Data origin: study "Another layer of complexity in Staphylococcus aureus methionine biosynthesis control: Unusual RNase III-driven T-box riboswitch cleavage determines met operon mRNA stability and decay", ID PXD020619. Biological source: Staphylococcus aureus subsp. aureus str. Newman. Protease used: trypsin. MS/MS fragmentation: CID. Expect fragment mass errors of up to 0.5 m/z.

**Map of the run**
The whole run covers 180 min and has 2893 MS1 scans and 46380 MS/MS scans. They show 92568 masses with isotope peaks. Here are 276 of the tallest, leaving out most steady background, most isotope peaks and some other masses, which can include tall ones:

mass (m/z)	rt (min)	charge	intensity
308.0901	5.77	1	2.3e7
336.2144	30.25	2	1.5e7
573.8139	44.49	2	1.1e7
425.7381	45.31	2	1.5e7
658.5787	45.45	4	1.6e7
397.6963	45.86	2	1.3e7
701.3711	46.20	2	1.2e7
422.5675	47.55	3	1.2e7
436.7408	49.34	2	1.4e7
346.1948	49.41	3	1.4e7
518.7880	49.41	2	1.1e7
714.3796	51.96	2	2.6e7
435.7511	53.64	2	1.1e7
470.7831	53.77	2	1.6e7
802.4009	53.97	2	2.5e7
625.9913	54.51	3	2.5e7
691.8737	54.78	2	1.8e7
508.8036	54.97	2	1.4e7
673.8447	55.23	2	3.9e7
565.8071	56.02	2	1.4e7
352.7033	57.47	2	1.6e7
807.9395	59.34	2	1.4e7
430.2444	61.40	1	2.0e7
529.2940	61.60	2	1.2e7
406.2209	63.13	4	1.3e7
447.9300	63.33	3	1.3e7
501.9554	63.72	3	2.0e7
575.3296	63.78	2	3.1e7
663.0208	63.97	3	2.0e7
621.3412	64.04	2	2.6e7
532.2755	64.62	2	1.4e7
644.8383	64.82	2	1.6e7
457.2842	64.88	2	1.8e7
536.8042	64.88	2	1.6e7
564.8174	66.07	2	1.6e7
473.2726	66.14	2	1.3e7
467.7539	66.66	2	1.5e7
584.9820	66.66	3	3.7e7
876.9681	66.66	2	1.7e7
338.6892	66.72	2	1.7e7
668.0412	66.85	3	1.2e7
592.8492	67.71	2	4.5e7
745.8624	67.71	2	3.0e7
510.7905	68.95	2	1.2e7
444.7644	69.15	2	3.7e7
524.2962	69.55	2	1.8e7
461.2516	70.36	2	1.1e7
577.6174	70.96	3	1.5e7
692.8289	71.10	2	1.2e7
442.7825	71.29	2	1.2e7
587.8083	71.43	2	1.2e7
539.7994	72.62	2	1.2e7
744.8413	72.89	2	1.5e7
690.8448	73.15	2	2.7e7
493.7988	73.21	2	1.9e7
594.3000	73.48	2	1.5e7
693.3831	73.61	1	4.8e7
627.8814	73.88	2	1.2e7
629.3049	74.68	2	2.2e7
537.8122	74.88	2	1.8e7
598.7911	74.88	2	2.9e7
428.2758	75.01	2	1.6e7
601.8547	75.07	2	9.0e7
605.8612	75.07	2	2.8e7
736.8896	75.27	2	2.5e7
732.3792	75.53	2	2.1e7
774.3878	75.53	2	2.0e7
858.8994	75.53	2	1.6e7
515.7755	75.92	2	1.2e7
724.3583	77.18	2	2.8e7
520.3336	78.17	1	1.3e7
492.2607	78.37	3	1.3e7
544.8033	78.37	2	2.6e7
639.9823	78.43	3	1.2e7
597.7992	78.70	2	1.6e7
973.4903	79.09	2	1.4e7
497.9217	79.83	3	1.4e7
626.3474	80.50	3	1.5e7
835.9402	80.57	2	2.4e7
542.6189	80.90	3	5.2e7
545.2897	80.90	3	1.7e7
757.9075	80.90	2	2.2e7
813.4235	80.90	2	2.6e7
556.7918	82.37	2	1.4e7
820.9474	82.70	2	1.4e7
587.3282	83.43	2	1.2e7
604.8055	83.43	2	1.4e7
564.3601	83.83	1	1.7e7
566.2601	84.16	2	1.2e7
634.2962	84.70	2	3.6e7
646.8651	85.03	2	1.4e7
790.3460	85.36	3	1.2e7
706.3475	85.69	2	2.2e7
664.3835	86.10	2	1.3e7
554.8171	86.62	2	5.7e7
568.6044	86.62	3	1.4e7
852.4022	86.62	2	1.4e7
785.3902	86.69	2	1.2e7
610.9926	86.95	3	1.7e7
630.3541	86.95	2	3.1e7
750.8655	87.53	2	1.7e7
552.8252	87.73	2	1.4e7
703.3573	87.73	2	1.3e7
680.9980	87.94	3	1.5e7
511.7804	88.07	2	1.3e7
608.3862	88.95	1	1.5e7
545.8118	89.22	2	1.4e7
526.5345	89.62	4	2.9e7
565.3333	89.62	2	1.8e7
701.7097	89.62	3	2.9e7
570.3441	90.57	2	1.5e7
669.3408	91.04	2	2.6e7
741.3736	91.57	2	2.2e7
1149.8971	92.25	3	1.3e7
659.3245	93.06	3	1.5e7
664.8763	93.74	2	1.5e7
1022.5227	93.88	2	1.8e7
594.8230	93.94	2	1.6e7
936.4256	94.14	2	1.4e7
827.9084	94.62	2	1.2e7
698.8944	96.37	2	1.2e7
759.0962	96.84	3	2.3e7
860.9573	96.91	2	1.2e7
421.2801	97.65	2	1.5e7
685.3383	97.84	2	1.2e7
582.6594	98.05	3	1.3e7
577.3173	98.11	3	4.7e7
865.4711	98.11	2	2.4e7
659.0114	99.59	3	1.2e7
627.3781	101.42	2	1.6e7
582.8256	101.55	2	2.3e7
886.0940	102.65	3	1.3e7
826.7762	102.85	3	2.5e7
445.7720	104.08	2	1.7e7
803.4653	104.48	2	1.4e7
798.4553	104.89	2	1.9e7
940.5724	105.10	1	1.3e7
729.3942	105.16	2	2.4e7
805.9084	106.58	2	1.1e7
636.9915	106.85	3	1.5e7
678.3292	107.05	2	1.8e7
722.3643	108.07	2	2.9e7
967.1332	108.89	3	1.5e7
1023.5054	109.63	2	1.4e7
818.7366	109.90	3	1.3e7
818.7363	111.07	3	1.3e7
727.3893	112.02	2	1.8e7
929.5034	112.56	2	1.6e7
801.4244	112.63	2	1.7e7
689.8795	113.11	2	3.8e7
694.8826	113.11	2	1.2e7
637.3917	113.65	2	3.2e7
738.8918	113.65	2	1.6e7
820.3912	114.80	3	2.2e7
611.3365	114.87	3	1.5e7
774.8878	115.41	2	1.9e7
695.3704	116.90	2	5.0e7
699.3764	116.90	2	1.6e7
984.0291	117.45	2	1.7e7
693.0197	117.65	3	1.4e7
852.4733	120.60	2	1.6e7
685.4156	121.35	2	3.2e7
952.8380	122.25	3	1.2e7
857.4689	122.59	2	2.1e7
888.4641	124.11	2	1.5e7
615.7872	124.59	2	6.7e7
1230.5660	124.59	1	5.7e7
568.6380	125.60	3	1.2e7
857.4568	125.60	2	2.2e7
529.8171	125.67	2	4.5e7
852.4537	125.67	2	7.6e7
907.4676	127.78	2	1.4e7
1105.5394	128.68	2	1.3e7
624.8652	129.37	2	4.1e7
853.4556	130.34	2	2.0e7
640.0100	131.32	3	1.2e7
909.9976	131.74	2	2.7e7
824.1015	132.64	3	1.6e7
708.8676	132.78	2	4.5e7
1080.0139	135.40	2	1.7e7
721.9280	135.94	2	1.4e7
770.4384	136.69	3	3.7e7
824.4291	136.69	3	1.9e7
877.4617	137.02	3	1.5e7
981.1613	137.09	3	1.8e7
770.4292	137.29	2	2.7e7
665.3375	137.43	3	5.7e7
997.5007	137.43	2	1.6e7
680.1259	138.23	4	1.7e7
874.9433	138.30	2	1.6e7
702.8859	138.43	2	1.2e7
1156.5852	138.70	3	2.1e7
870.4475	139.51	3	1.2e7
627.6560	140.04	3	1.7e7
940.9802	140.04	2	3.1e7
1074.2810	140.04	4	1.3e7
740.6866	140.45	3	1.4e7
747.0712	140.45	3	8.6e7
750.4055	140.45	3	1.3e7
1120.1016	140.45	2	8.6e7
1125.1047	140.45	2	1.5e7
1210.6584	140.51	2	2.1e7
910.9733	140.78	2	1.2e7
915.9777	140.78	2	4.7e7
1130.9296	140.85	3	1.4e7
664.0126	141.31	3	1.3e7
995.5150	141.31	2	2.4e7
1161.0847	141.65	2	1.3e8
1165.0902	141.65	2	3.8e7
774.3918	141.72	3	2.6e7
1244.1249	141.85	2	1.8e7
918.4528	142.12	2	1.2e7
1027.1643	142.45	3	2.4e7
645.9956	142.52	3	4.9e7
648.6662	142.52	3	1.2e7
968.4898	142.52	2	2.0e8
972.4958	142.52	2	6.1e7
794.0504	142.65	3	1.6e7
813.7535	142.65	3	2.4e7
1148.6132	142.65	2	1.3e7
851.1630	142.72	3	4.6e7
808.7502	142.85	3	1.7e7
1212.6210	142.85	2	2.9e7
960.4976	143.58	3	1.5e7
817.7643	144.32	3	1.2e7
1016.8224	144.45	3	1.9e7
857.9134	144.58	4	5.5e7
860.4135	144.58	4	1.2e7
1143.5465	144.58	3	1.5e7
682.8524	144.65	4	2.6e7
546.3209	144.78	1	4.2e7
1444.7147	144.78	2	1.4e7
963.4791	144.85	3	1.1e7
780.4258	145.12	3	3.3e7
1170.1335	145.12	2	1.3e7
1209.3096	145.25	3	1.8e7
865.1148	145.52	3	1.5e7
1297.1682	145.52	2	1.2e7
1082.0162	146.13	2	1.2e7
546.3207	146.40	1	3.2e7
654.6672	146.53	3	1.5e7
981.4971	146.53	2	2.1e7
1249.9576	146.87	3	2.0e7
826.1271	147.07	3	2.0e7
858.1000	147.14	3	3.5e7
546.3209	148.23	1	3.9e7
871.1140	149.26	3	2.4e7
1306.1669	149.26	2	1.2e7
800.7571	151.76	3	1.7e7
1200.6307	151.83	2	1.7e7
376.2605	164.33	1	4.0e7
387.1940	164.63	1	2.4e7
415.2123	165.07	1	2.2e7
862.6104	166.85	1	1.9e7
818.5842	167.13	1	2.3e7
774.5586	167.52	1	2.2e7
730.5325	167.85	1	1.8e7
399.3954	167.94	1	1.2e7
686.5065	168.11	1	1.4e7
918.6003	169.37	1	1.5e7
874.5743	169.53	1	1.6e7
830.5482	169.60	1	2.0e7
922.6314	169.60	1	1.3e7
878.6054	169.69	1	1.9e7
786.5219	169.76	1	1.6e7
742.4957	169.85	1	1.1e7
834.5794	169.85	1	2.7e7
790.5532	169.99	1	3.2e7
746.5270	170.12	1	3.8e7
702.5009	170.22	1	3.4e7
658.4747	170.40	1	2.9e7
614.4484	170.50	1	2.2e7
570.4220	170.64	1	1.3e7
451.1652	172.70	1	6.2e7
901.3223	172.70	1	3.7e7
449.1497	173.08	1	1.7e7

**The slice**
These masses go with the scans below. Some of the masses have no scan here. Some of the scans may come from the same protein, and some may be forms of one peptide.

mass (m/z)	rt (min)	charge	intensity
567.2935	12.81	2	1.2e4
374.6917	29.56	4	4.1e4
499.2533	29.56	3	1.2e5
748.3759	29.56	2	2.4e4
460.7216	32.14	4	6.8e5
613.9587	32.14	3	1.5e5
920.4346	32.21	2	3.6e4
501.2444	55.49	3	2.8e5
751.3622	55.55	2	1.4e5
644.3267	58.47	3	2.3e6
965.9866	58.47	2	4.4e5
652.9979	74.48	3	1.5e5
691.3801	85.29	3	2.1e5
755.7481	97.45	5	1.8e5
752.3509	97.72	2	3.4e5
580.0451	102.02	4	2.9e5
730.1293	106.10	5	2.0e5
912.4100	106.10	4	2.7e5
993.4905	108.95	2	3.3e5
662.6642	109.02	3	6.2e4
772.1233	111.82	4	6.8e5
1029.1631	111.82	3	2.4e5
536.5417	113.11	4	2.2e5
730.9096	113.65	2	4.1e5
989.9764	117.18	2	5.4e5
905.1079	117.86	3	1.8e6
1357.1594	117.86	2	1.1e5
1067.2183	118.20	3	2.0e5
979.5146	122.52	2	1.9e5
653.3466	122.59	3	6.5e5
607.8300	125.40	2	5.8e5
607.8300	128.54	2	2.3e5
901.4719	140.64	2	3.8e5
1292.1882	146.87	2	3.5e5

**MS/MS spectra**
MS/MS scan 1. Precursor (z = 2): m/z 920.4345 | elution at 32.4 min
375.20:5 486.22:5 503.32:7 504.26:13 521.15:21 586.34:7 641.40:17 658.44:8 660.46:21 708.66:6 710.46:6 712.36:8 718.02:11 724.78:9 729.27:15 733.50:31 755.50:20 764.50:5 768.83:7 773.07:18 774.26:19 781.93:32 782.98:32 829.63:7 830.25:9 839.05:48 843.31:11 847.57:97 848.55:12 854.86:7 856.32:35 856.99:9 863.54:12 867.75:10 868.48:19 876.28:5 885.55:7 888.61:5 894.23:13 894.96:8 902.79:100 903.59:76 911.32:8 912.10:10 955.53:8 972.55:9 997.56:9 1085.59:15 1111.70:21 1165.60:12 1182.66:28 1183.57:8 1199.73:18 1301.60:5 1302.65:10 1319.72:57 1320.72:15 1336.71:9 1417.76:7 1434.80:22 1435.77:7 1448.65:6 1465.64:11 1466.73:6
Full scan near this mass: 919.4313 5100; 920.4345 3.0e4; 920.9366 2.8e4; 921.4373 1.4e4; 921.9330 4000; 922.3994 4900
Identified fragments: 375.20 [y3 +VEK], 755.50 [y6 +NHE], 868.48 [y7 +L], 997.56 [y8 +E], 1111.70 [y9 +N], 1182.66 [y10 +A], 1319.72 [y11 +H], 1434.80 [y12 +D], 718.02 [y12^2], 781.93 [y13^2 +K], 863.54 [y14^2 +Y], 521.15 [b4], 658.44 [b5 +H], 729.27 [b6 +A], 843.31 [b7 +N], 972.55 [b8 +E], 1085.59 [b9 +L], 1199.73 [b10 +N], 1336.71 [b11 +H], 1465.64 [b12 +E], 733.50 [b12^2], 847.57 [b14^2 +VE], 486.22 [y4-H2O], 1165.60 [y10-NH3], 1301.60 [y11-H2O], 1302.65 [y11-NH3], 1417.76 [y12-NH3], 773.07 [y13-H2O^2], 503.32 [b4-H2O], 712.36 [b6-NH3], 955.53 [b8-NH3], 1448.65 [b12-NH3], 504.26 [y4 or b4-NH3], 641.40 [y5 or b5-NH3], 911.32 [prec-H2O^2], 1183.57 [y10 isotope], 1320.72 [y11 isotope], 1435.77 [y12 isotope], 1466.73 [b12 isotope]
Peptide: NYKDHANELNHEVEK - 0.99

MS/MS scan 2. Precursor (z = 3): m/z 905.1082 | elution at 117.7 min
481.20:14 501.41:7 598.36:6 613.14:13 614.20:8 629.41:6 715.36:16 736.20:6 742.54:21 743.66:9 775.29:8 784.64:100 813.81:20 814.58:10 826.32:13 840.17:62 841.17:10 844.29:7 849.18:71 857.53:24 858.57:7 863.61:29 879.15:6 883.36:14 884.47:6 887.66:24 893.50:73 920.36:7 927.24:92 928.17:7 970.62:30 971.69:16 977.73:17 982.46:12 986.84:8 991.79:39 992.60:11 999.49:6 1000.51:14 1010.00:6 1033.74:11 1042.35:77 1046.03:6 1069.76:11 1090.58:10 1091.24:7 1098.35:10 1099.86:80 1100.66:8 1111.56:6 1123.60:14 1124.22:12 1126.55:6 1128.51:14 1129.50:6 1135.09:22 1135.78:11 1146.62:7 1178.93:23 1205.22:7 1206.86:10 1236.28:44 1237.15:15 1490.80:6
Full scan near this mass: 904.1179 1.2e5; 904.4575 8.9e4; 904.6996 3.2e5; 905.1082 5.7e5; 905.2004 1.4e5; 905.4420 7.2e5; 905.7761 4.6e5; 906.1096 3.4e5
Identified fragments: 501.41 [y4], 629.41 [y5 +Q], 742.54 [y6 +L], 857.53 [y7 +D], 970.62 [y8 +L], 1069.76 [y9 +V], 1206.86 [y10 +H], 736.20 [y12^2 +TY], 784.64 [y13^2 +P], 849.18 [y14^2 +E], 927.24 [y16^2 +GV], 991.79 [y17^2 +E], 1042.35 [y18^2 +T], 1099.86 [y19^2 +D], 1135.09 [y20^2 +A], 1178.93 [y21^2 +S], 1236.28 [y22^2 +D], 1146.62 [b11], 986.84 [b18^2], 840.17 [y14-H2O^2], 1090.58 [y19-H2O^2], 715.36 [b7-NH3], 844.29 [b8-NH3], 999.49 [b10-H2O], 1000.51 [b10-NH3], 1128.51 [b11-H2O], 863.61 [b16-H2O^2], 977.73 [b18-H2O^2], 743.66 [y6 isotope], 858.57 [y7 isotope], 971.69 [y8 isotope]
Peptide: QNDSADTEGVEPTYHVLDLQNVLR - 0.99

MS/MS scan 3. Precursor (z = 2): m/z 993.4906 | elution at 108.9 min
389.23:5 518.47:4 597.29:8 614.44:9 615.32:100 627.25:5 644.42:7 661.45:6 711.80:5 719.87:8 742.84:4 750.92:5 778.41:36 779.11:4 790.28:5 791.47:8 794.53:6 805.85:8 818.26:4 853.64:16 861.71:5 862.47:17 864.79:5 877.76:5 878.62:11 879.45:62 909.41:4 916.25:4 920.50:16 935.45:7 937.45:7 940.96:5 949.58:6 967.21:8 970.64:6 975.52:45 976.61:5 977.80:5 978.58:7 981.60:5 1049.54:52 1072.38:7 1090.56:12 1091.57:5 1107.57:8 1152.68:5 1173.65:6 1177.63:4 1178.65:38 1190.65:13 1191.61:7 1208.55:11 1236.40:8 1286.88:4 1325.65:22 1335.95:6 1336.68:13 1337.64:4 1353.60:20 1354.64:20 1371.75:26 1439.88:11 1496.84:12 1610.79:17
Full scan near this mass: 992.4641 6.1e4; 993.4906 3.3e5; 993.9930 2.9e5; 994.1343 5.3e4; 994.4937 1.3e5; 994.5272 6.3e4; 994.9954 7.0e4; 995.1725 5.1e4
Identified fragments: 389.23 [y3 +SFK(+8)], 615.32 [y5 +PE], 778.41 [y6 +Y], 879.45 [y7 +T], 1049.54 [y9 +GI], 1178.65 [y10 +E], 1325.65 [y11 +F], 1439.88 [y12 +N], 1496.84 [y13 +G], 1610.79 [y14 +N], 805.85 [y14^2], 661.45 [b6], 937.45 [b8 +FE], 1107.57 [b10 +GI], 1208.55 [b11 +T], 1371.75 [b12 +Y], 597.29 [y5-H2O], 975.52 [y8-NH3], 853.64 [y15-H2O^2], 644.42 [b6-NH3], 791.47 [b7-NH3], 920.50 [b8-NH3], 1090.56 [b10-NH3], 1190.65 [b11-H2O], 1353.60 [b12-H2O], 1354.64 [b12-NH3], 909.41 [a8], 862.47 [y7-NH3 or y15^2], 1091.57 [b10-NH3 isotope]
Peptide: VYLNGNFEGITYPESFK(+8) - 0.99

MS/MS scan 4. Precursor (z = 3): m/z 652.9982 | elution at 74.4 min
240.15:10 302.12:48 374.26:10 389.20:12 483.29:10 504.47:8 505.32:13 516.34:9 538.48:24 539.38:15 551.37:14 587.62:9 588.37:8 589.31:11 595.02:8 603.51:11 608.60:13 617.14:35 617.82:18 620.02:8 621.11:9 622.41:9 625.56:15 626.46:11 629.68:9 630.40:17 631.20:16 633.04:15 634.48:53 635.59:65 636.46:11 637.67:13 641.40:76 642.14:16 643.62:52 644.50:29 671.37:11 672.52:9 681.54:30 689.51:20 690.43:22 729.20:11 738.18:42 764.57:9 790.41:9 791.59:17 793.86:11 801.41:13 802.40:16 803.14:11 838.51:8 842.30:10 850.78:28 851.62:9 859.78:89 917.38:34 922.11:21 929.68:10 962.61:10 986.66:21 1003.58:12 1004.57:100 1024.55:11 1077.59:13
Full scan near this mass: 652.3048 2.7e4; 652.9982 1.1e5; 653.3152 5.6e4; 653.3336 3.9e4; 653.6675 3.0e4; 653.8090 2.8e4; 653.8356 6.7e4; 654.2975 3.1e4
Identified fragments: 504.47 [y4], 690.43 [y6 +GE], 791.59 [y7 +T], 962.61 [y9 +GN], 1077.59 [y10 +D], 603.51 [y11^2 +Q], 681.54 [y12^2 +R], 738.18 [y13^2 +I], 802.40 [y14^2 +E], 859.78 [y15^2 +N], 240.15 [b2 +(+26)-VN], 483.29 [b4 +NE], 634.48 [b11^2]
Peptide: (+26)-VNNEIRQDGNTGEMILK - 0.65

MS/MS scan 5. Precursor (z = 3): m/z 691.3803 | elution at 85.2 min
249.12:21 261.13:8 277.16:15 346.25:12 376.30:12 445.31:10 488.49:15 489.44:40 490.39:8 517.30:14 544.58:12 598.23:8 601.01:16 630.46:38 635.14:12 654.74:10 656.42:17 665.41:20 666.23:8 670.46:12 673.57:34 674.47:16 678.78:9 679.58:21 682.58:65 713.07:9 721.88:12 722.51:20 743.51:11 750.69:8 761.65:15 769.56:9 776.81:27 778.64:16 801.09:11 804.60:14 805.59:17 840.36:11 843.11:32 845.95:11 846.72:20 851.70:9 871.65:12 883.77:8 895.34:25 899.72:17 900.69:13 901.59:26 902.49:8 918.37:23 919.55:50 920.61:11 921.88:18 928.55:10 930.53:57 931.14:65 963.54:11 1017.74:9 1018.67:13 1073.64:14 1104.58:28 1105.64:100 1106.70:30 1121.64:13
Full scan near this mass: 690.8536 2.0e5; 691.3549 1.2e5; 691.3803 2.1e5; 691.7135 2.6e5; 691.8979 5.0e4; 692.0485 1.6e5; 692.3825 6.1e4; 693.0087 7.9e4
Identified fragments: 517.30 [y5], 630.46 [y6 +L], 743.51 [y7 +L], 871.65 [y8 +Q], 1073.64 [y10 +SD], 801.09 [y15^2], 851.70 [y16^2 +T], 895.34 [y17^2 +S], 930.53 [y18^2 +A], 665.41 [b13^2], 721.88 [b14^2 +L], 778.64 [b15^2 +L], 843.11 [b16^2 +E], 899.72 [b17^2 +L], 963.54 [b19^2 +GA]
Peptide: VIASTGKQDVSDQLLELGAK - 0.99

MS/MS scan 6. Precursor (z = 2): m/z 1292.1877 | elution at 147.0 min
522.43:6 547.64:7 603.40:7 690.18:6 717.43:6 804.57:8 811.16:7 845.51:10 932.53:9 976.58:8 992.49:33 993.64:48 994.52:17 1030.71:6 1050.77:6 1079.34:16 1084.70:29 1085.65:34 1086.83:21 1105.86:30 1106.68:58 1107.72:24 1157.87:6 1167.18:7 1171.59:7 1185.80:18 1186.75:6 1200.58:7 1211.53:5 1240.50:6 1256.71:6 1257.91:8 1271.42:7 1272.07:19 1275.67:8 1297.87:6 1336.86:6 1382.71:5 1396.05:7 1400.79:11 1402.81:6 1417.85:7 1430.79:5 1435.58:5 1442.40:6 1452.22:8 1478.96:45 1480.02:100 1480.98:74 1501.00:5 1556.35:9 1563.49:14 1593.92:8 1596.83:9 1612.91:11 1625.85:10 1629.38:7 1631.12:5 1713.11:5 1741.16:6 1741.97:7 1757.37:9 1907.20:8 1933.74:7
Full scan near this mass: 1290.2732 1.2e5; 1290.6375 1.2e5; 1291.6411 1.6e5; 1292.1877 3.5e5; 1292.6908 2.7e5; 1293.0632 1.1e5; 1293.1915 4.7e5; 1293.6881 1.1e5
Identified fragments: 1084.70 [y10], 1185.80 [y11 +T], 1478.96 [y14 +PPV], 603.40 [b5], 845.51 [b7 +IE], 992.49 [b8 +F], 1596.83 [b14], 1105.86 [y20^2 or b9], 1186.75 [y11 isotope]
Peptide: (+26)-ISFNDIEFLPPVTPPNNVIAFGR - 0.40

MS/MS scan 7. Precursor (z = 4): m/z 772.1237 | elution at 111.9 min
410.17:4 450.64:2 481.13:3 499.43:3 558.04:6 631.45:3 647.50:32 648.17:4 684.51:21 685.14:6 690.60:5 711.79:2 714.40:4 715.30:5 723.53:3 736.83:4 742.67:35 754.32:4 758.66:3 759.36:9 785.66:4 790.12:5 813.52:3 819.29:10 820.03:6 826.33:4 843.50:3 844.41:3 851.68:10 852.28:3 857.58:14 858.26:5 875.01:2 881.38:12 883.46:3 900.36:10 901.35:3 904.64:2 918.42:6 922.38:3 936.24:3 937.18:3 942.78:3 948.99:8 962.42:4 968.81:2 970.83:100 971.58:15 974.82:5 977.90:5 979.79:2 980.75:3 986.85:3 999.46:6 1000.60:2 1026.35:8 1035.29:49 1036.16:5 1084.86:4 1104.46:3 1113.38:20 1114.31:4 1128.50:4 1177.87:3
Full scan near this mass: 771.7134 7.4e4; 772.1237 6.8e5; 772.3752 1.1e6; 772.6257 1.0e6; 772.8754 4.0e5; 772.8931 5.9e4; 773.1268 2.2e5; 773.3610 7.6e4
Compared with scan 2, the neutral mass is about 372.16 Da heavier. Shifted by that mass, divided by the ion's charge: scan 2's y13^2 to 970.83 (y16^2 here), y14^2 to 1035.29 (y17^2 here), y16^2 to 1113.38 (y19^2 here).
Identified fragments: 759.36 [y6], 790.12 [y13^2], 970.83 [y16^2 +PTY], 647.50 [y16^3], 1035.29 [y17^2 +E], 1113.38 [y19^2 +GV], 742.67 [y19^3], 819.29 [y21^3 +TE], 857.58 [y22^3 +D], 881.38 [y23^3 +A], 918.42 [b9], 684.51 [y17-H2O^3], 851.68 [y22-H2O^3], 715.30 [b7-NH3], 900.36 [b9-H2O], 1026.35 [y17-H2O^2 or y17-NH3^2]
Peptide: QNDSADTEGVEPTYHVLDLQNVLREDK - 0.99

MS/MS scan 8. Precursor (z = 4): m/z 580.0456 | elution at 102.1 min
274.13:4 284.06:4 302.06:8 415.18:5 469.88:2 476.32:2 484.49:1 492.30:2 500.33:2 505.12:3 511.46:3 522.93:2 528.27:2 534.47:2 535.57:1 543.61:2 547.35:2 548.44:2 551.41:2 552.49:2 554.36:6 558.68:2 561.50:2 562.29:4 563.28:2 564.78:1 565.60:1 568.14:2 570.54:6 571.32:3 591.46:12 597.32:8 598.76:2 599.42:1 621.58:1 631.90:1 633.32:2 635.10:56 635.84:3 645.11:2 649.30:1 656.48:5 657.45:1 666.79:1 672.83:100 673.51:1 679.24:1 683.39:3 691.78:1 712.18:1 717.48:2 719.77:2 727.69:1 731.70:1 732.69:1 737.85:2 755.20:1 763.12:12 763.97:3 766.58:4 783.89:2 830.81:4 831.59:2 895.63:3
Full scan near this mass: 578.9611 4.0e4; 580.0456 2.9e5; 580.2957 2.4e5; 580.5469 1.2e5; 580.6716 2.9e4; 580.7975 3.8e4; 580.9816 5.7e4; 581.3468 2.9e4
Identified fragments: none made
Peptide: none found

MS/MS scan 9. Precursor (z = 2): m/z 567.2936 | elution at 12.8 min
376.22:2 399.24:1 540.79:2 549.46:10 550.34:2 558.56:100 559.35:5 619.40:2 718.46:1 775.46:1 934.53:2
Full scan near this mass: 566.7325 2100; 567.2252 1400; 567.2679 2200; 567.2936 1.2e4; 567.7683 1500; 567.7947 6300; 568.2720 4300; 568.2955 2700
Identified fragments: 376.22 [y3 +TKK], 934.53 [y8], 399.24 [b4-NH3], 558.56 [prec-H2O^2]
Peptide: QASEVQDTKK - 0.90

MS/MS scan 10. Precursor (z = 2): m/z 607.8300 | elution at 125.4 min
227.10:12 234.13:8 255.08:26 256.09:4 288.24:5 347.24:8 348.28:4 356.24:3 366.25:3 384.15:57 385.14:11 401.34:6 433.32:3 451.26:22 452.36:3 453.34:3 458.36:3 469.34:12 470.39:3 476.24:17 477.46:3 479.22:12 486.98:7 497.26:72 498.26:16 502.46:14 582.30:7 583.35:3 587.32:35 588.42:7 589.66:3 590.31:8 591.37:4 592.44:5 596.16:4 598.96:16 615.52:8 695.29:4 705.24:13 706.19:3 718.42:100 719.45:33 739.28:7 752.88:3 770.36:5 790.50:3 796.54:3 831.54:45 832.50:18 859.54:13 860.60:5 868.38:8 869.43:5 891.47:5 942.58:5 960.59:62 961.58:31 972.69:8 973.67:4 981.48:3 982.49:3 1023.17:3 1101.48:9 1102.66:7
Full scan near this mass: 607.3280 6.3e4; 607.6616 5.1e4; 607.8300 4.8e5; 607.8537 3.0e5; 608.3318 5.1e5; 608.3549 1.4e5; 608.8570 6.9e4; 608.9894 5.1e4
Identified fragments: 234.13 [y2 +SK], 347.24 [y3 +I], 476.24 [y4 +E], 718.42 [y6 +IE], 831.54 [y7 +L], 960.59 [y8 +E], 255.08 [b2 +(+26)-ID], 384.15 [b3 +E], 497.26 [b4 +L], 739.28 [b6 +IE], 868.38 [b7 +E], 981.48 [b8 +I], 942.58 [y8-H2O], 366.25 [b3-H2O], 479.22 [b4-H2O], 592.44 [b5-H2O], 227.10 [a2], 356.24 [a3], 469.34 [a4], 582.30 [a5], 598.96 [prec-H2O^2], 385.14 [b3 isotope], 498.26 [b4 isotope], 719.45 [y6 isotope], 832.50 [y7 isotope], 869.43 [b7 isotope], 961.58 [y8 isotope]
Peptide: (+26)-IDELIEEISK - 0.80

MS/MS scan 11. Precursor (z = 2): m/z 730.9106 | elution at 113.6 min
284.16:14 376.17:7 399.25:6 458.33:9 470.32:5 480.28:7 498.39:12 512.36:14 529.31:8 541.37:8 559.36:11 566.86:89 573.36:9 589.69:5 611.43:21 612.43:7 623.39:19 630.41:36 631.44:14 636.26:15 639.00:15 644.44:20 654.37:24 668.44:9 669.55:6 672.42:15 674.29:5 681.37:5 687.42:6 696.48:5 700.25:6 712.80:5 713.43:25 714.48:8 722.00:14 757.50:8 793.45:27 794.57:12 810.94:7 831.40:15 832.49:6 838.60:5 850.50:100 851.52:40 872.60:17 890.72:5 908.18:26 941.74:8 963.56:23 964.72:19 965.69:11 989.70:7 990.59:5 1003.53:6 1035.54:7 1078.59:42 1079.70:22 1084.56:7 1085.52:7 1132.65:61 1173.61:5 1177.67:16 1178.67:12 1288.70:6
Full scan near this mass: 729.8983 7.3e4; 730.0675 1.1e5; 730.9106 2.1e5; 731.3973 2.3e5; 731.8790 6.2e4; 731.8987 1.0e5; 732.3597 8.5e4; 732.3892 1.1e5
Identified fragments: 458.33 [y4], 573.36 [y5 +D], 630.41 [y6 +G], 793.45 [y7 +Y], 850.50 [y8 +G], 963.56 [y9 +I], 1078.59 [y10 +D], 1177.67 [y11 +V], 639.00 [y12^2 +V], 284.16 [b3 +LAV], 498.39 [b5 +VD], 611.43 [b6 +I], 668.44 [b7 +G], 831.40 [b8 +Y], 1003.53 [b10 +GD], 1173.61 [b12 +GI], 480.28 [b5-H2O], 470.32 [a5], 722.00 [prec-H2O^2], 631.44 [y6 isotope], 794.57 [y7 isotope], 851.52 [y8 isotope], 1079.70 [y10 isotope], 1178.67 [y11 isotope]
Peptide: LAVVDIGYGDGILR - 0.99

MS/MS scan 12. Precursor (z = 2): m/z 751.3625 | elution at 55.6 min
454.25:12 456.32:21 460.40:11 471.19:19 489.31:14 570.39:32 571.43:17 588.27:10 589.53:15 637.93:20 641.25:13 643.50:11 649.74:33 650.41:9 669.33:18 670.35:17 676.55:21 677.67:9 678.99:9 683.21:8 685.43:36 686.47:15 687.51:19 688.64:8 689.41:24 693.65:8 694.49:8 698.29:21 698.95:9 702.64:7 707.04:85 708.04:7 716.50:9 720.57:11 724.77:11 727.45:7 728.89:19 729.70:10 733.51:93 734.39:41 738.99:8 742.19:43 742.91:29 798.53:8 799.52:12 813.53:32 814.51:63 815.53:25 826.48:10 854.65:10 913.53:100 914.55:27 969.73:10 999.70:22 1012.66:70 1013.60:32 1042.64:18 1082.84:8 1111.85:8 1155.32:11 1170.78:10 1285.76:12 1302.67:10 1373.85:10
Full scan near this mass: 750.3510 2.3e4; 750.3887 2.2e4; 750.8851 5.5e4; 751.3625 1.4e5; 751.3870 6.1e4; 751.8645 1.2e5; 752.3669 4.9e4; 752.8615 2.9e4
Identified fragments: 689.41 [y6], 826.48 [y7 +H], 913.53 [y8 +S], 1042.64 [y9 +E], 1302.67 [y11 +FI], 1373.85 [y12 +A], 687.51 [y12^2], 460.40 [b4], 589.53 [b5 +E], 676.55 [b6 +S], 813.53 [b7 +H], 999.70 [b8 +W], 1170.78 [b10 +GN], 707.04 [b12^2 +QN], 742.19 [prec-H2O^2], 677.67 [b6 isotope], 914.55 [y8 isotope]
Peptide: KAFIESHWGNQNA - 0.99

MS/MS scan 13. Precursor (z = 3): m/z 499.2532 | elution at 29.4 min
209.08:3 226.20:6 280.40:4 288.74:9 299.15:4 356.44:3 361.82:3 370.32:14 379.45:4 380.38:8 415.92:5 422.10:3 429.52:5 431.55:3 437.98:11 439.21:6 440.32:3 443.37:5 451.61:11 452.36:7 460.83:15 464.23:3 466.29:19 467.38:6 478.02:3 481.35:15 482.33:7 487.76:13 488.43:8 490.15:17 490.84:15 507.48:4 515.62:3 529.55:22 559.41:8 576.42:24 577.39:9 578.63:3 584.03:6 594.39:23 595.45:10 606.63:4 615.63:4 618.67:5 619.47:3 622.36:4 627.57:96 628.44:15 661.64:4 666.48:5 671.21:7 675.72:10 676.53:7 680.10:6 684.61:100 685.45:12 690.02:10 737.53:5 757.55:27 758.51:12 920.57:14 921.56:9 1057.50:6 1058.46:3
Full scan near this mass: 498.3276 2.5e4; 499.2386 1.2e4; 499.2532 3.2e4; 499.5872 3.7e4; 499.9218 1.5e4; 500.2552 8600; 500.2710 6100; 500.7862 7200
Identified fragments: 466.29 [y3 +YQR], 594.39 [y4 +Q], 757.55 [y5 +Y], 379.45 [y5^2], 920.57 [y6 +Y], 460.83 [y6^2], 1057.50 [y7 +H], 529.55 [y7^2], 627.57 [y9^2 +PV], 684.61 [y10^2 +N], 576.42 [b5], 288.74 [b5^2], 370.32 [b6^2 +Y], 661.64 [b10^2], 226.20 [b2-NH3], 559.41 [b5-NH3], 467.38 [y3 isotope], 595.45 [y4 isotope], 758.51 [y5 isotope], 921.56 [y6 isotope], 1058.46 [y7 isotope]
Peptide: KNPVHYYQYQR - 0.99

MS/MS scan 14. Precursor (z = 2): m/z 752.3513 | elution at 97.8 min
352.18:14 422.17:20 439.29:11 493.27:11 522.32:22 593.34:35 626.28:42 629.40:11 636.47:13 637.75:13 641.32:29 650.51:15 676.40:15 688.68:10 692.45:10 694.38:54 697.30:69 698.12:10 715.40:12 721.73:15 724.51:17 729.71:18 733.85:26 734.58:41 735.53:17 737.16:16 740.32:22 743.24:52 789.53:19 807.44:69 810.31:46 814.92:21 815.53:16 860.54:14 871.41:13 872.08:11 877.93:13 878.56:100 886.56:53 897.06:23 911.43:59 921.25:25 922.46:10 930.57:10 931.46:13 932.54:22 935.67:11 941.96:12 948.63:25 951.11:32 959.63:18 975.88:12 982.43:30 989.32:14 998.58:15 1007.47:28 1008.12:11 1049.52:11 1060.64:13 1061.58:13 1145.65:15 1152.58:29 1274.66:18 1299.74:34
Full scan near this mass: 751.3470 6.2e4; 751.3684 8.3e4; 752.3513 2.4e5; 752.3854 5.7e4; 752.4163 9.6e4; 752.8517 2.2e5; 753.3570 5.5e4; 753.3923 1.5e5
Identified fragments: 352.18 [y2 +FW], 626.28 [y5 +GGC(cam)], 697.30 [y6 +A], 810.31 [y7 +L], 911.43 [y8 +T], 982.43 [y9 +A], 1145.65 [y10 +Y], 1274.66 [y11 +E], 522.32 [b4], 593.34 [b5 +A], 694.38 [b6 +T], 807.44 [b7 +L], 878.56 [b8 +A], 935.67 [b9 +G], 1152.58 [b11 +GC(cam)], 1299.74 [b12 +F], 650.51 [b12^2], 676.40 [b6-H2O], 789.53 [b7-H2O], 860.54 [b8-H2O], 743.24 [prec-H2O^2], 698.12 [y6 isotope]
Peptide: TKEYATLAGGC(cam)FW - 0.99

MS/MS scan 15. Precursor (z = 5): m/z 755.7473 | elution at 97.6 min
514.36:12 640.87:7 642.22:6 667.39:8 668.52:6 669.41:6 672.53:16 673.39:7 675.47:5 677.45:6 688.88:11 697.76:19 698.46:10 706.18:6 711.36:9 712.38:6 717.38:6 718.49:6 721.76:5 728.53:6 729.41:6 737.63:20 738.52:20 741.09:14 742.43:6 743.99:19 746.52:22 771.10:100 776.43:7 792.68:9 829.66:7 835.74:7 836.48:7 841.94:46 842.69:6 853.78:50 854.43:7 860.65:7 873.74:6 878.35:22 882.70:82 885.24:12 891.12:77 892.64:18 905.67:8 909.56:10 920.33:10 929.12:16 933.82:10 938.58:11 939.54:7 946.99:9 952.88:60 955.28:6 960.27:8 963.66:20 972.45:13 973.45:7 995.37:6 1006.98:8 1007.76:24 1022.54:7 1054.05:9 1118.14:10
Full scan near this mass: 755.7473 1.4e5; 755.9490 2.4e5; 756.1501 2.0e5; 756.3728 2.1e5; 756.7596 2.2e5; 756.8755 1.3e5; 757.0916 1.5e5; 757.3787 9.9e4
Identified fragments: 669.41 [y5], 771.10 [y12^2], 841.94 [y20^3], 891.12 [y21^3 +F], 952.88 [y23^3 +GQ], 920.33 [b8], 929.12 [b16^2], 972.45 [b17^2 +S], 1054.05 [b18^2 +Y], 1118.14 [b19^2 +Q]
Peptide: TFDPTDDQGQFFDRGESYQPVIFYHDEHQKK - 0.90

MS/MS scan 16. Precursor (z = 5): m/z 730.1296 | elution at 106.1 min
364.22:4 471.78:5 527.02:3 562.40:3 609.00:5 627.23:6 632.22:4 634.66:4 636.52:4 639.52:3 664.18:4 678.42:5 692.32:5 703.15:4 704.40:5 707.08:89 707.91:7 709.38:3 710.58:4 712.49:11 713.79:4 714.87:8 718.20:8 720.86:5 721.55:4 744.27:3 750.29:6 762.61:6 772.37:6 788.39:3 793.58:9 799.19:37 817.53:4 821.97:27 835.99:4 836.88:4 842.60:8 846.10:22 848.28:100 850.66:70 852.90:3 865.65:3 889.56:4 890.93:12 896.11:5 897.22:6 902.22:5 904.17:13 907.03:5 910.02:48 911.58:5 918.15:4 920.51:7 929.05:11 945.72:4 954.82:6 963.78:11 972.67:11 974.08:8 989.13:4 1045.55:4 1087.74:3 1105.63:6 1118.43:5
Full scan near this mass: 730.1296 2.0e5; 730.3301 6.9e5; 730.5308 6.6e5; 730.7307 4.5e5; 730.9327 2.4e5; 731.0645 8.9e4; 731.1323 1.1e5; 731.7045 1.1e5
Relative to scan 15, the neutral mass is about 128.09 Da lighter. Shared peaks include that scan's b8, b16^2 and b17^2. Moved by the same mass, divided by the ion's charge: scan 15's y12^2 to 707.08 (y11^2 here), y20^3 to 799.19 (y19^3 here), y21^3 to 848.28 (y20^3 here), y23^3 to 910.02 (y22^3 here).
Identified fragments: 793.58 [y6], 707.08 [y11^2], 989.13 [y16^2], 799.19 [y19^3 +FDR], 848.28 [y20^3 +F], 890.93 [y21^3 +Q], 910.02 [y22^3 +G], 364.22 [b3 +TFD], 562.40 [b5 +PT], 920.51 [b8 +DDQ], 1105.63 [b10 +GQ], 929.05 [b16^2], 972.67 [b17^2 +S], 963.78 [b17-H2O^2]
Peptide: TFDPTDDQGQFFDRGESYQPVIFYHDEHQK - 0.90

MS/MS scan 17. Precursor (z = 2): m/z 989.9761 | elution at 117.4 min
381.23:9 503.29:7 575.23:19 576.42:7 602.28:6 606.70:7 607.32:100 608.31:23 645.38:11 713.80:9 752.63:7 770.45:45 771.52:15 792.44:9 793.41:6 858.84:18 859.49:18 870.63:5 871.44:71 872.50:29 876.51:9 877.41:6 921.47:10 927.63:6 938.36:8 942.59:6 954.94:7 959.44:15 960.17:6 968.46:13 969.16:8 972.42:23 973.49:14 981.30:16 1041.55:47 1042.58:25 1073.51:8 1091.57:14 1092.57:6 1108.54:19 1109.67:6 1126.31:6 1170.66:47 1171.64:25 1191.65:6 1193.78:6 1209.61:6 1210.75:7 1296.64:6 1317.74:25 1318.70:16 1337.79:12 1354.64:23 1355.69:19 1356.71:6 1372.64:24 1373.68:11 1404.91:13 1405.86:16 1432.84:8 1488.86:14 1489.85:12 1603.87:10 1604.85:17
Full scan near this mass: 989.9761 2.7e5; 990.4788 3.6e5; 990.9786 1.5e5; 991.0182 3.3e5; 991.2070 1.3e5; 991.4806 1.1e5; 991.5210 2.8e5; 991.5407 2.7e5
Identified fragments: 381.23 [y3 +SFK], 607.32 [y5 +PE], 770.45 [y6 +Y], 871.44 [y7 +T], 1041.55 [y9 +GI], 1170.66 [y10 +E], 1317.74 [y11 +F], 1488.86 [y13 +GN], 1603.87 [y14 +N(deam)], 858.84 [y15^2 +L], 938.36 [b8], 1108.54 [b10 +GI], 1209.61 [b11 +T], 1372.64 [b12 +Y], 645.38 [b6-NH3], 792.44 [b7-NH3], 921.47 [b8-NH3], 1091.57 [b10-NH3], 1191.65 [b11-H2O], 1354.64 [b12-H2O], 981.30 [prec-H2O^2], 608.31 [y5 isotope], 771.52 [y6 isotope], 872.50 [y7 isotope], 1042.58 [y9 isotope], 1092.57 [b10-NH3 isotope], 1109.67 [b10 isotope], 1171.64 [y10 isotope], 1318.70 [y11 isotope], 1355.69 [b12-H2O isotope], 1373.68 [b12 isotope], 1489.85 [y13 isotope]
Peptide: VYLN(deam)GNFEGITYPESFK - 0.80; else VYLNGN(deam)FEGITYPESFK - 0.15
Positional isomers that this scan does not fully resolve.

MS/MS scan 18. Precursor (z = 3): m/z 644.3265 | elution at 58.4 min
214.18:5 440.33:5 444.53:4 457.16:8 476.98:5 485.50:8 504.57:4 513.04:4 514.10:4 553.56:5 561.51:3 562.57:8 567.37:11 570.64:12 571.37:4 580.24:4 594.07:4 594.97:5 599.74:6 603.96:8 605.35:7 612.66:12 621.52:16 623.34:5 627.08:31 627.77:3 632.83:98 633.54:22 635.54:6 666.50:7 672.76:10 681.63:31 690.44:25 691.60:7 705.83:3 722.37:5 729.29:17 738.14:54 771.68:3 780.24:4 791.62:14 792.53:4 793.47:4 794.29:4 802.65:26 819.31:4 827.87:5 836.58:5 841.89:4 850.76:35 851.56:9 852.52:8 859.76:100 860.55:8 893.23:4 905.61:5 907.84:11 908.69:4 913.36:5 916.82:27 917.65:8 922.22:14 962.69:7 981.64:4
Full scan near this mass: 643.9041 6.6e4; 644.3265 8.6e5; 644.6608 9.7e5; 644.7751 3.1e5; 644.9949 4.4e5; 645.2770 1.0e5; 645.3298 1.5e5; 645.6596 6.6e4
Identified fragments: 504.57 [y4], 633.54 [y5 +E], 690.44 [y6 +G], 791.62 [y7 +T], 905.61 [y8 +N], 962.69 [y9 +G], 681.63 [y12^2 +RQD], 738.14 [y13^2 +I], 802.65 [y14^2 +E], 859.76 [y15^2 +N], 916.82 [y16^2 +N], 214.18 [b2 +VN], 485.50 [b8^2], 514.10 [b9^2 +G], 621.52 [b11^2 +NT], 780.24 [b14^2 +GEM], 893.23 [b16^2 +IL], 729.29 [y13-H2O^2], 850.76 [y15-H2O^2], 907.84 [y16-H2O^2], 440.33 [b4-NH3], 612.66 [b11-H2O^2], 570.64 [b5 or b10^2], 691.60 [y6 isotope], 792.53 [y7 isotope]
Peptide: VNNEIRQDGNTGEMILK - 0.99

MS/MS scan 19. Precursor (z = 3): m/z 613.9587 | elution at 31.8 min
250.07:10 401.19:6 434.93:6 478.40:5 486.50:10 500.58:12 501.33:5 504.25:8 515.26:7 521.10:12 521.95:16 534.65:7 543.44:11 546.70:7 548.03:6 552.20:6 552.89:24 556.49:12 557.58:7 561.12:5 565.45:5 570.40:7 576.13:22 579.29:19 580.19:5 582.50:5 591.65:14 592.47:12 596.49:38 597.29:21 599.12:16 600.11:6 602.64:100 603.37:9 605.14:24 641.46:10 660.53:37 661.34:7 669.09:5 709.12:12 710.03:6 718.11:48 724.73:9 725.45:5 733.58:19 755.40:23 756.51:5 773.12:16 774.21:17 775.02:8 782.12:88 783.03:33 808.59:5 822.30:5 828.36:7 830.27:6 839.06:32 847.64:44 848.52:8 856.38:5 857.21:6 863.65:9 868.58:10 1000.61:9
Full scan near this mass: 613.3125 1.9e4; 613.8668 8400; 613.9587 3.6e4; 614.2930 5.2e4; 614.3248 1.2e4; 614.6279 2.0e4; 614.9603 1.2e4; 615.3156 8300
Same neutral mass as scan 1, in a different charge state. The peaks in common include scan 1's b4, b12^2, b14^2, y6, y7, y12^2, y13^2 and y14^2.
Identified fragments: 641.46 [y5], 755.40 [y6 +N], 868.58 [y7 +L], 556.49 [y9^2 +NE], 660.53 [y11^2 +HA], 718.11 [y12^2 +D], 782.12 [y13^2 +K], 863.65 [y14^2 +Y], 576.13 [y14^3], 521.10 [b4], 543.44 [b9^2], 669.09 [b11^2 +NH], 733.58 [b12^2 +E], 847.64 [b14^2 +VE], 250.07 [a2], 756.51 [y6 isotope]
Peptide: NYKDHANELNHEVEK - 0.99

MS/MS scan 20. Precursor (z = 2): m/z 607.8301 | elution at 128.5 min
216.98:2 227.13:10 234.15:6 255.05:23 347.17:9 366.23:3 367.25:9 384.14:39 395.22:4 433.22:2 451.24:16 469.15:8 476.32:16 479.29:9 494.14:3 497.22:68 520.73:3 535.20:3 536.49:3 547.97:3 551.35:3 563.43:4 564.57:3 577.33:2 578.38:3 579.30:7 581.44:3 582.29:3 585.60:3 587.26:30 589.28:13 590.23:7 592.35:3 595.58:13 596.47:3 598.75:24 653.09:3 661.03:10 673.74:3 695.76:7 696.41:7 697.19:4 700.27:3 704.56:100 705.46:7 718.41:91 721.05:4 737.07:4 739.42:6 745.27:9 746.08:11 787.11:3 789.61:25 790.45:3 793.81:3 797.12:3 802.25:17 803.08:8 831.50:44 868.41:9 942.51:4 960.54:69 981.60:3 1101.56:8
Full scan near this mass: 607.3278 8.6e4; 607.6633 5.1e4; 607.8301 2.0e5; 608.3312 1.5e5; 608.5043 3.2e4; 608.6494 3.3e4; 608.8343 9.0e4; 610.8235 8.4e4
Identified fragments: none made
Peptide: unidentified

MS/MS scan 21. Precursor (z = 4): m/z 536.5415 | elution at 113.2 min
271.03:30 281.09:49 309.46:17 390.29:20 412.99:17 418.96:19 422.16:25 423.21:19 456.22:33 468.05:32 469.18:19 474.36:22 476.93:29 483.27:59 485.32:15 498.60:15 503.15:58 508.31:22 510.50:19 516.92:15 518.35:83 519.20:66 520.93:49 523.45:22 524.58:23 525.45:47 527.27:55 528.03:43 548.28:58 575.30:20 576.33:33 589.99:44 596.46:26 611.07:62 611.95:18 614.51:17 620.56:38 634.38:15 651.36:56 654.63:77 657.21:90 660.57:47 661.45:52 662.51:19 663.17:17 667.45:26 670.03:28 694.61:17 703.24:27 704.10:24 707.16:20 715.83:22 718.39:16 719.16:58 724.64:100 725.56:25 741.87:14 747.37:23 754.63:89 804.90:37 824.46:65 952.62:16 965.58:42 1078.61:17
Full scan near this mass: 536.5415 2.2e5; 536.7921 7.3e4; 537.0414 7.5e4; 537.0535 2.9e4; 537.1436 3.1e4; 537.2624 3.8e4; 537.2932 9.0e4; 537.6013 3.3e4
Identified fragments: 548.28 [y5], 661.45 [y6 +I], 824.46 [y7 +Y], 412.99 [y7^2], 952.62 [y8 +Q], 476.93 [y8^2], 589.99 [y10^2 +II], 654.63 [y11^2 +E], 719.16 [y12^2 +E], 754.63 [y13^2 +A], 804.90 [y14^2 +T], 620.56 [y16^3 +HL], 663.17 [y17^3 +Q], 422.16 [b3 +(cam)-VQH], 418.96 [b7^2], 965.58 [b8 +E], 483.27 [b8^2], 1078.61 [b9 +I], 596.46 [b10^2 +I], 660.57 [b11^2 +Q], 741.87 [b12^2 +Y], 662.51 [y6 isotope]
Peptide: (cam)-VQHLTAEEIIQYISDAKK - 0.55; else VQH(cam)LTAEEIIQYISDAKK - 0.30
Positional isomers that this scan does not fully resolve.

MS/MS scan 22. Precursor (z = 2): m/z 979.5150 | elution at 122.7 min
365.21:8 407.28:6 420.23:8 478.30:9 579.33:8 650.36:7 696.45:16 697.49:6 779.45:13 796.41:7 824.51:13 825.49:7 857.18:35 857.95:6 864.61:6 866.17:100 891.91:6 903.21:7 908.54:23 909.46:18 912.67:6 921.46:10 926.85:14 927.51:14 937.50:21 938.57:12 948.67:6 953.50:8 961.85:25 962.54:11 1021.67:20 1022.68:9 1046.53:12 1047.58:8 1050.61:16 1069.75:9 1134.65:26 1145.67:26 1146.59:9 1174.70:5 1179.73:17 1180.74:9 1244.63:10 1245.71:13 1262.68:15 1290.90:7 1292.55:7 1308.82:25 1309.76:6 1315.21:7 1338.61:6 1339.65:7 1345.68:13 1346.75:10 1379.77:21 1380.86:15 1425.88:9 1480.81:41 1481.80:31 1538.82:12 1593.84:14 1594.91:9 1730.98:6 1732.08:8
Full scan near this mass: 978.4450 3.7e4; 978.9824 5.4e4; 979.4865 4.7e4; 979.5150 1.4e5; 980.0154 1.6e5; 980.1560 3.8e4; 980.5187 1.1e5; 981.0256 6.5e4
Identified fragments: 420.23 [y4], 696.45 [y6 +YI], 824.51 [y7 +Q], 937.50 [y8 +I], 1050.61 [y9 +I], 1179.73 [y10 +E], 1308.82 [y11 +E], 1379.77 [y12 +A], 1480.81 [y13 +T], 1593.84 [y14 +L], 1730.98 [y15 +H], 866.17 [y15^2], 365.21 [b3 +VQH], 478.30 [b4 +L], 579.33 [b5 +T], 650.36 [b6 +A], 779.45 [b7 +E], 908.54 [b8 +E], 1021.67 [b9 +I], 1134.65 [b10 +I], 1262.68 [b11 +Q], 1425.88 [b12 +Y], 1538.82 [b13 +I], 857.18 [y15-H2O^2], 1244.63 [b11-H2O], 1245.71 [b11-NH3], 697.49 [y6 isotope], 825.49 [y7 isotope], 938.57 [y8 isotope], 1022.68 [b9 isotope], 1180.74 [y10 isotope], 1309.76 [y11 isotope], 1380.86 [y12 isotope], 1481.80 [y13 isotope], 1594.91 [y14 isotope], 1732.08 [y15 isotope]
Peptide: VQHLTAEEIIQYISDAK - 0.99

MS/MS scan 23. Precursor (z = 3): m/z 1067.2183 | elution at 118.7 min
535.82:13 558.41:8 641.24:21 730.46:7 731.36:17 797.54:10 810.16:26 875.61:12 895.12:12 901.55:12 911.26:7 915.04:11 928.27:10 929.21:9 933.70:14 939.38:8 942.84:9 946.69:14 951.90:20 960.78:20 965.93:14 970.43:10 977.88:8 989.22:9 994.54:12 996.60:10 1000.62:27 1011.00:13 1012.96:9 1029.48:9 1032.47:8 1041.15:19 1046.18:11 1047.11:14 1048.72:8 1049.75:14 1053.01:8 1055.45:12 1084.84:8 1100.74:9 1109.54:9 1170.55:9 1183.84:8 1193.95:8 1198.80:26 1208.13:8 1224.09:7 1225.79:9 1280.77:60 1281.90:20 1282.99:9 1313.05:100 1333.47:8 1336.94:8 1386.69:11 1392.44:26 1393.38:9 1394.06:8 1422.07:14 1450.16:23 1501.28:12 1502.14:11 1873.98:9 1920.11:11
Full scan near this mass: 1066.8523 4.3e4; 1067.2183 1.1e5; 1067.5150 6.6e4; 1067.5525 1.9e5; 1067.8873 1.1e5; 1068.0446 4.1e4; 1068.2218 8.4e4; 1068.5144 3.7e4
Identified fragments: 535.82 [y9^2], 1183.84 [y10 +L], 1280.77 [y11 +P], 1170.55 [y20^2], 1313.05 [y23^2 +PMG], 1450.16 [y26^2 +GGC(cam)], 1333.47 [b13], 1920.11 [b18], 960.78 [b18^2], 558.41 [b6-H2O], 895.12 [b17-H2O^2], 1281.90 [y11 isotope]
Peptide: SLTGGC(cam)PMGPYIVTKDELPLPE(cam)NVNIVTK - 0.15; else SLTGGC(cam)PMGPYIVTKDELPLPENVNIVTK(cam) - 0.15
Positional isomers that this scan does not fully resolve.

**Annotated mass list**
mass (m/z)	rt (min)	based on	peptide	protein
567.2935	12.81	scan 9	QASEVQDTKK	dapH
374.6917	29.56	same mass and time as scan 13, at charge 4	KNPVHYYQYQR	msrA2
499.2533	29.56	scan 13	KNPVHYYQYQR	msrA2
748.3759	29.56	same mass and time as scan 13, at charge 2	KNPVHYYQYQR	msrA2
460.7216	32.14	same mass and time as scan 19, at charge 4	NYKDHANELNHEVEK	SAV0968
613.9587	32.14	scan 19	NYKDHANELNHEVEK	SAV0968
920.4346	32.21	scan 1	NYKDHANELNHEVEK	SAV0968
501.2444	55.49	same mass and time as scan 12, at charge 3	KAFIESHWGNQNA	msrA2
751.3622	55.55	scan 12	KAFIESHWGNQNA	msrA2
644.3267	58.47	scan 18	VNNEIRQDGNTGEMILK	SAV0968
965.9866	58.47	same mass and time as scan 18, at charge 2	VNNEIRQDGNTGEMILK	SAV0968
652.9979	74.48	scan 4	(+26)-VNNEIRQDGNTGEMILK (uncertain)	SAV0968, if the peptide is right
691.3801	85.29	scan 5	VIASTGKQDVSDQLLELGAK	Zinc-containing alcohol dehydrogenase superfamily protein (A0A0H3KA68)
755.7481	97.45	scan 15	TFDPTDDQGQFFDRGESYQPVIFYHDEHQKK	msrA2
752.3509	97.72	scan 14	TKEYATLAGGC(cam)FW	msrA2
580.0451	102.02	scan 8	unassigned	-
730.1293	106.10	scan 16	TFDPTDDQGQFFDRGESYQPVIFYHDEHQK	msrA2
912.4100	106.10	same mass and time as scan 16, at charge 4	TFDPTDDQGQFFDRGESYQPVIFYHDEHQK	msrA2
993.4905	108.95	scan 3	VYLNGNFEGITYPESFK(+8)	dapH
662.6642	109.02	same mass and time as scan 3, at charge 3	VYLNGNFEGITYPESFK(+8)	dapH
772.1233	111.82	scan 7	QNDSADTEGVEPTYHVLDLQNVLREDK	gatC
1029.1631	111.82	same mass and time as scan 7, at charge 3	QNDSADTEGVEPTYHVLDLQNVLREDK	gatC
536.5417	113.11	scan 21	(cam)-VQHLTAEEIIQYISDAKK (uncertain)	dapH, if the peptide is right
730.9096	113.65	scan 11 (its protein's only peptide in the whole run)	LAVVDIGYGDGILR	alr2 (rests on one peptide)
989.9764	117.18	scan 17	VYLN(deam)GNFEGITYPESFK (site uncertain)	dapH
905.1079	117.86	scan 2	QNDSADTEGVEPTYHVLDLQNVLR	gatC
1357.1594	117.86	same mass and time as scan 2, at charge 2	QNDSADTEGVEPTYHVLDLQNVLR	gatC
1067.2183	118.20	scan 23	SLTGGC(cam)PMGPYIVTKDELPLPE(cam)NVNIVTK (only a guess)	SAV0968, if the peptide is right
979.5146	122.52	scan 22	VQHLTAEEIIQYISDAK	dapH
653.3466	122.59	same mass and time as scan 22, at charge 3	VQHLTAEEIIQYISDAK	dapH
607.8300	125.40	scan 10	(+26)-IDELIEEISK (uncertain)	SAV0968, if the peptide is right
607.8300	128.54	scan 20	unassigned	-
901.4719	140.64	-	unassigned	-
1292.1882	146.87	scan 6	(+26)-ISFNDIEFLPPVTPPNNVIAFGR (only a guess)	SAV0968, if the peptide is right

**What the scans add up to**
- Scans 1, 18 and 19: 2 peptides of Uncharacterized protein SAV0968 (SAV0968, Q99VC2). These scans cover residues 101-115 and 224-240 of its 300 residues. Scans 4, 6, 10 and 23 may belong here too.
- Scans 2 and 7: 2 peptides of Aspartyl/glutamyl-tRNA(Asn/Gln) amidotransferase subunit C (gatC, A6QIC9). These scans cover residues 41-67 of its 100 residues.
- Scans 3, 9, 17 and 22: 3 peptides of 2,3,4,5-tetrahydropyridine-2,6-dicarboxylate N-acetyltransferase (dapH, Q9EZ10). These scans cover residues 2-18, 25-41 and 219-228 of its 239 residues. Scan 21 may belong here too.
- Scans 12, 13, 14, 15 and 16: 5 peptides of Peptide methionine sulfoxide reductase MsrA 2 (msrA2, P65445). These scans cover residues 2-14, 78-108, 150-160 and 165-177 of its 177 residues.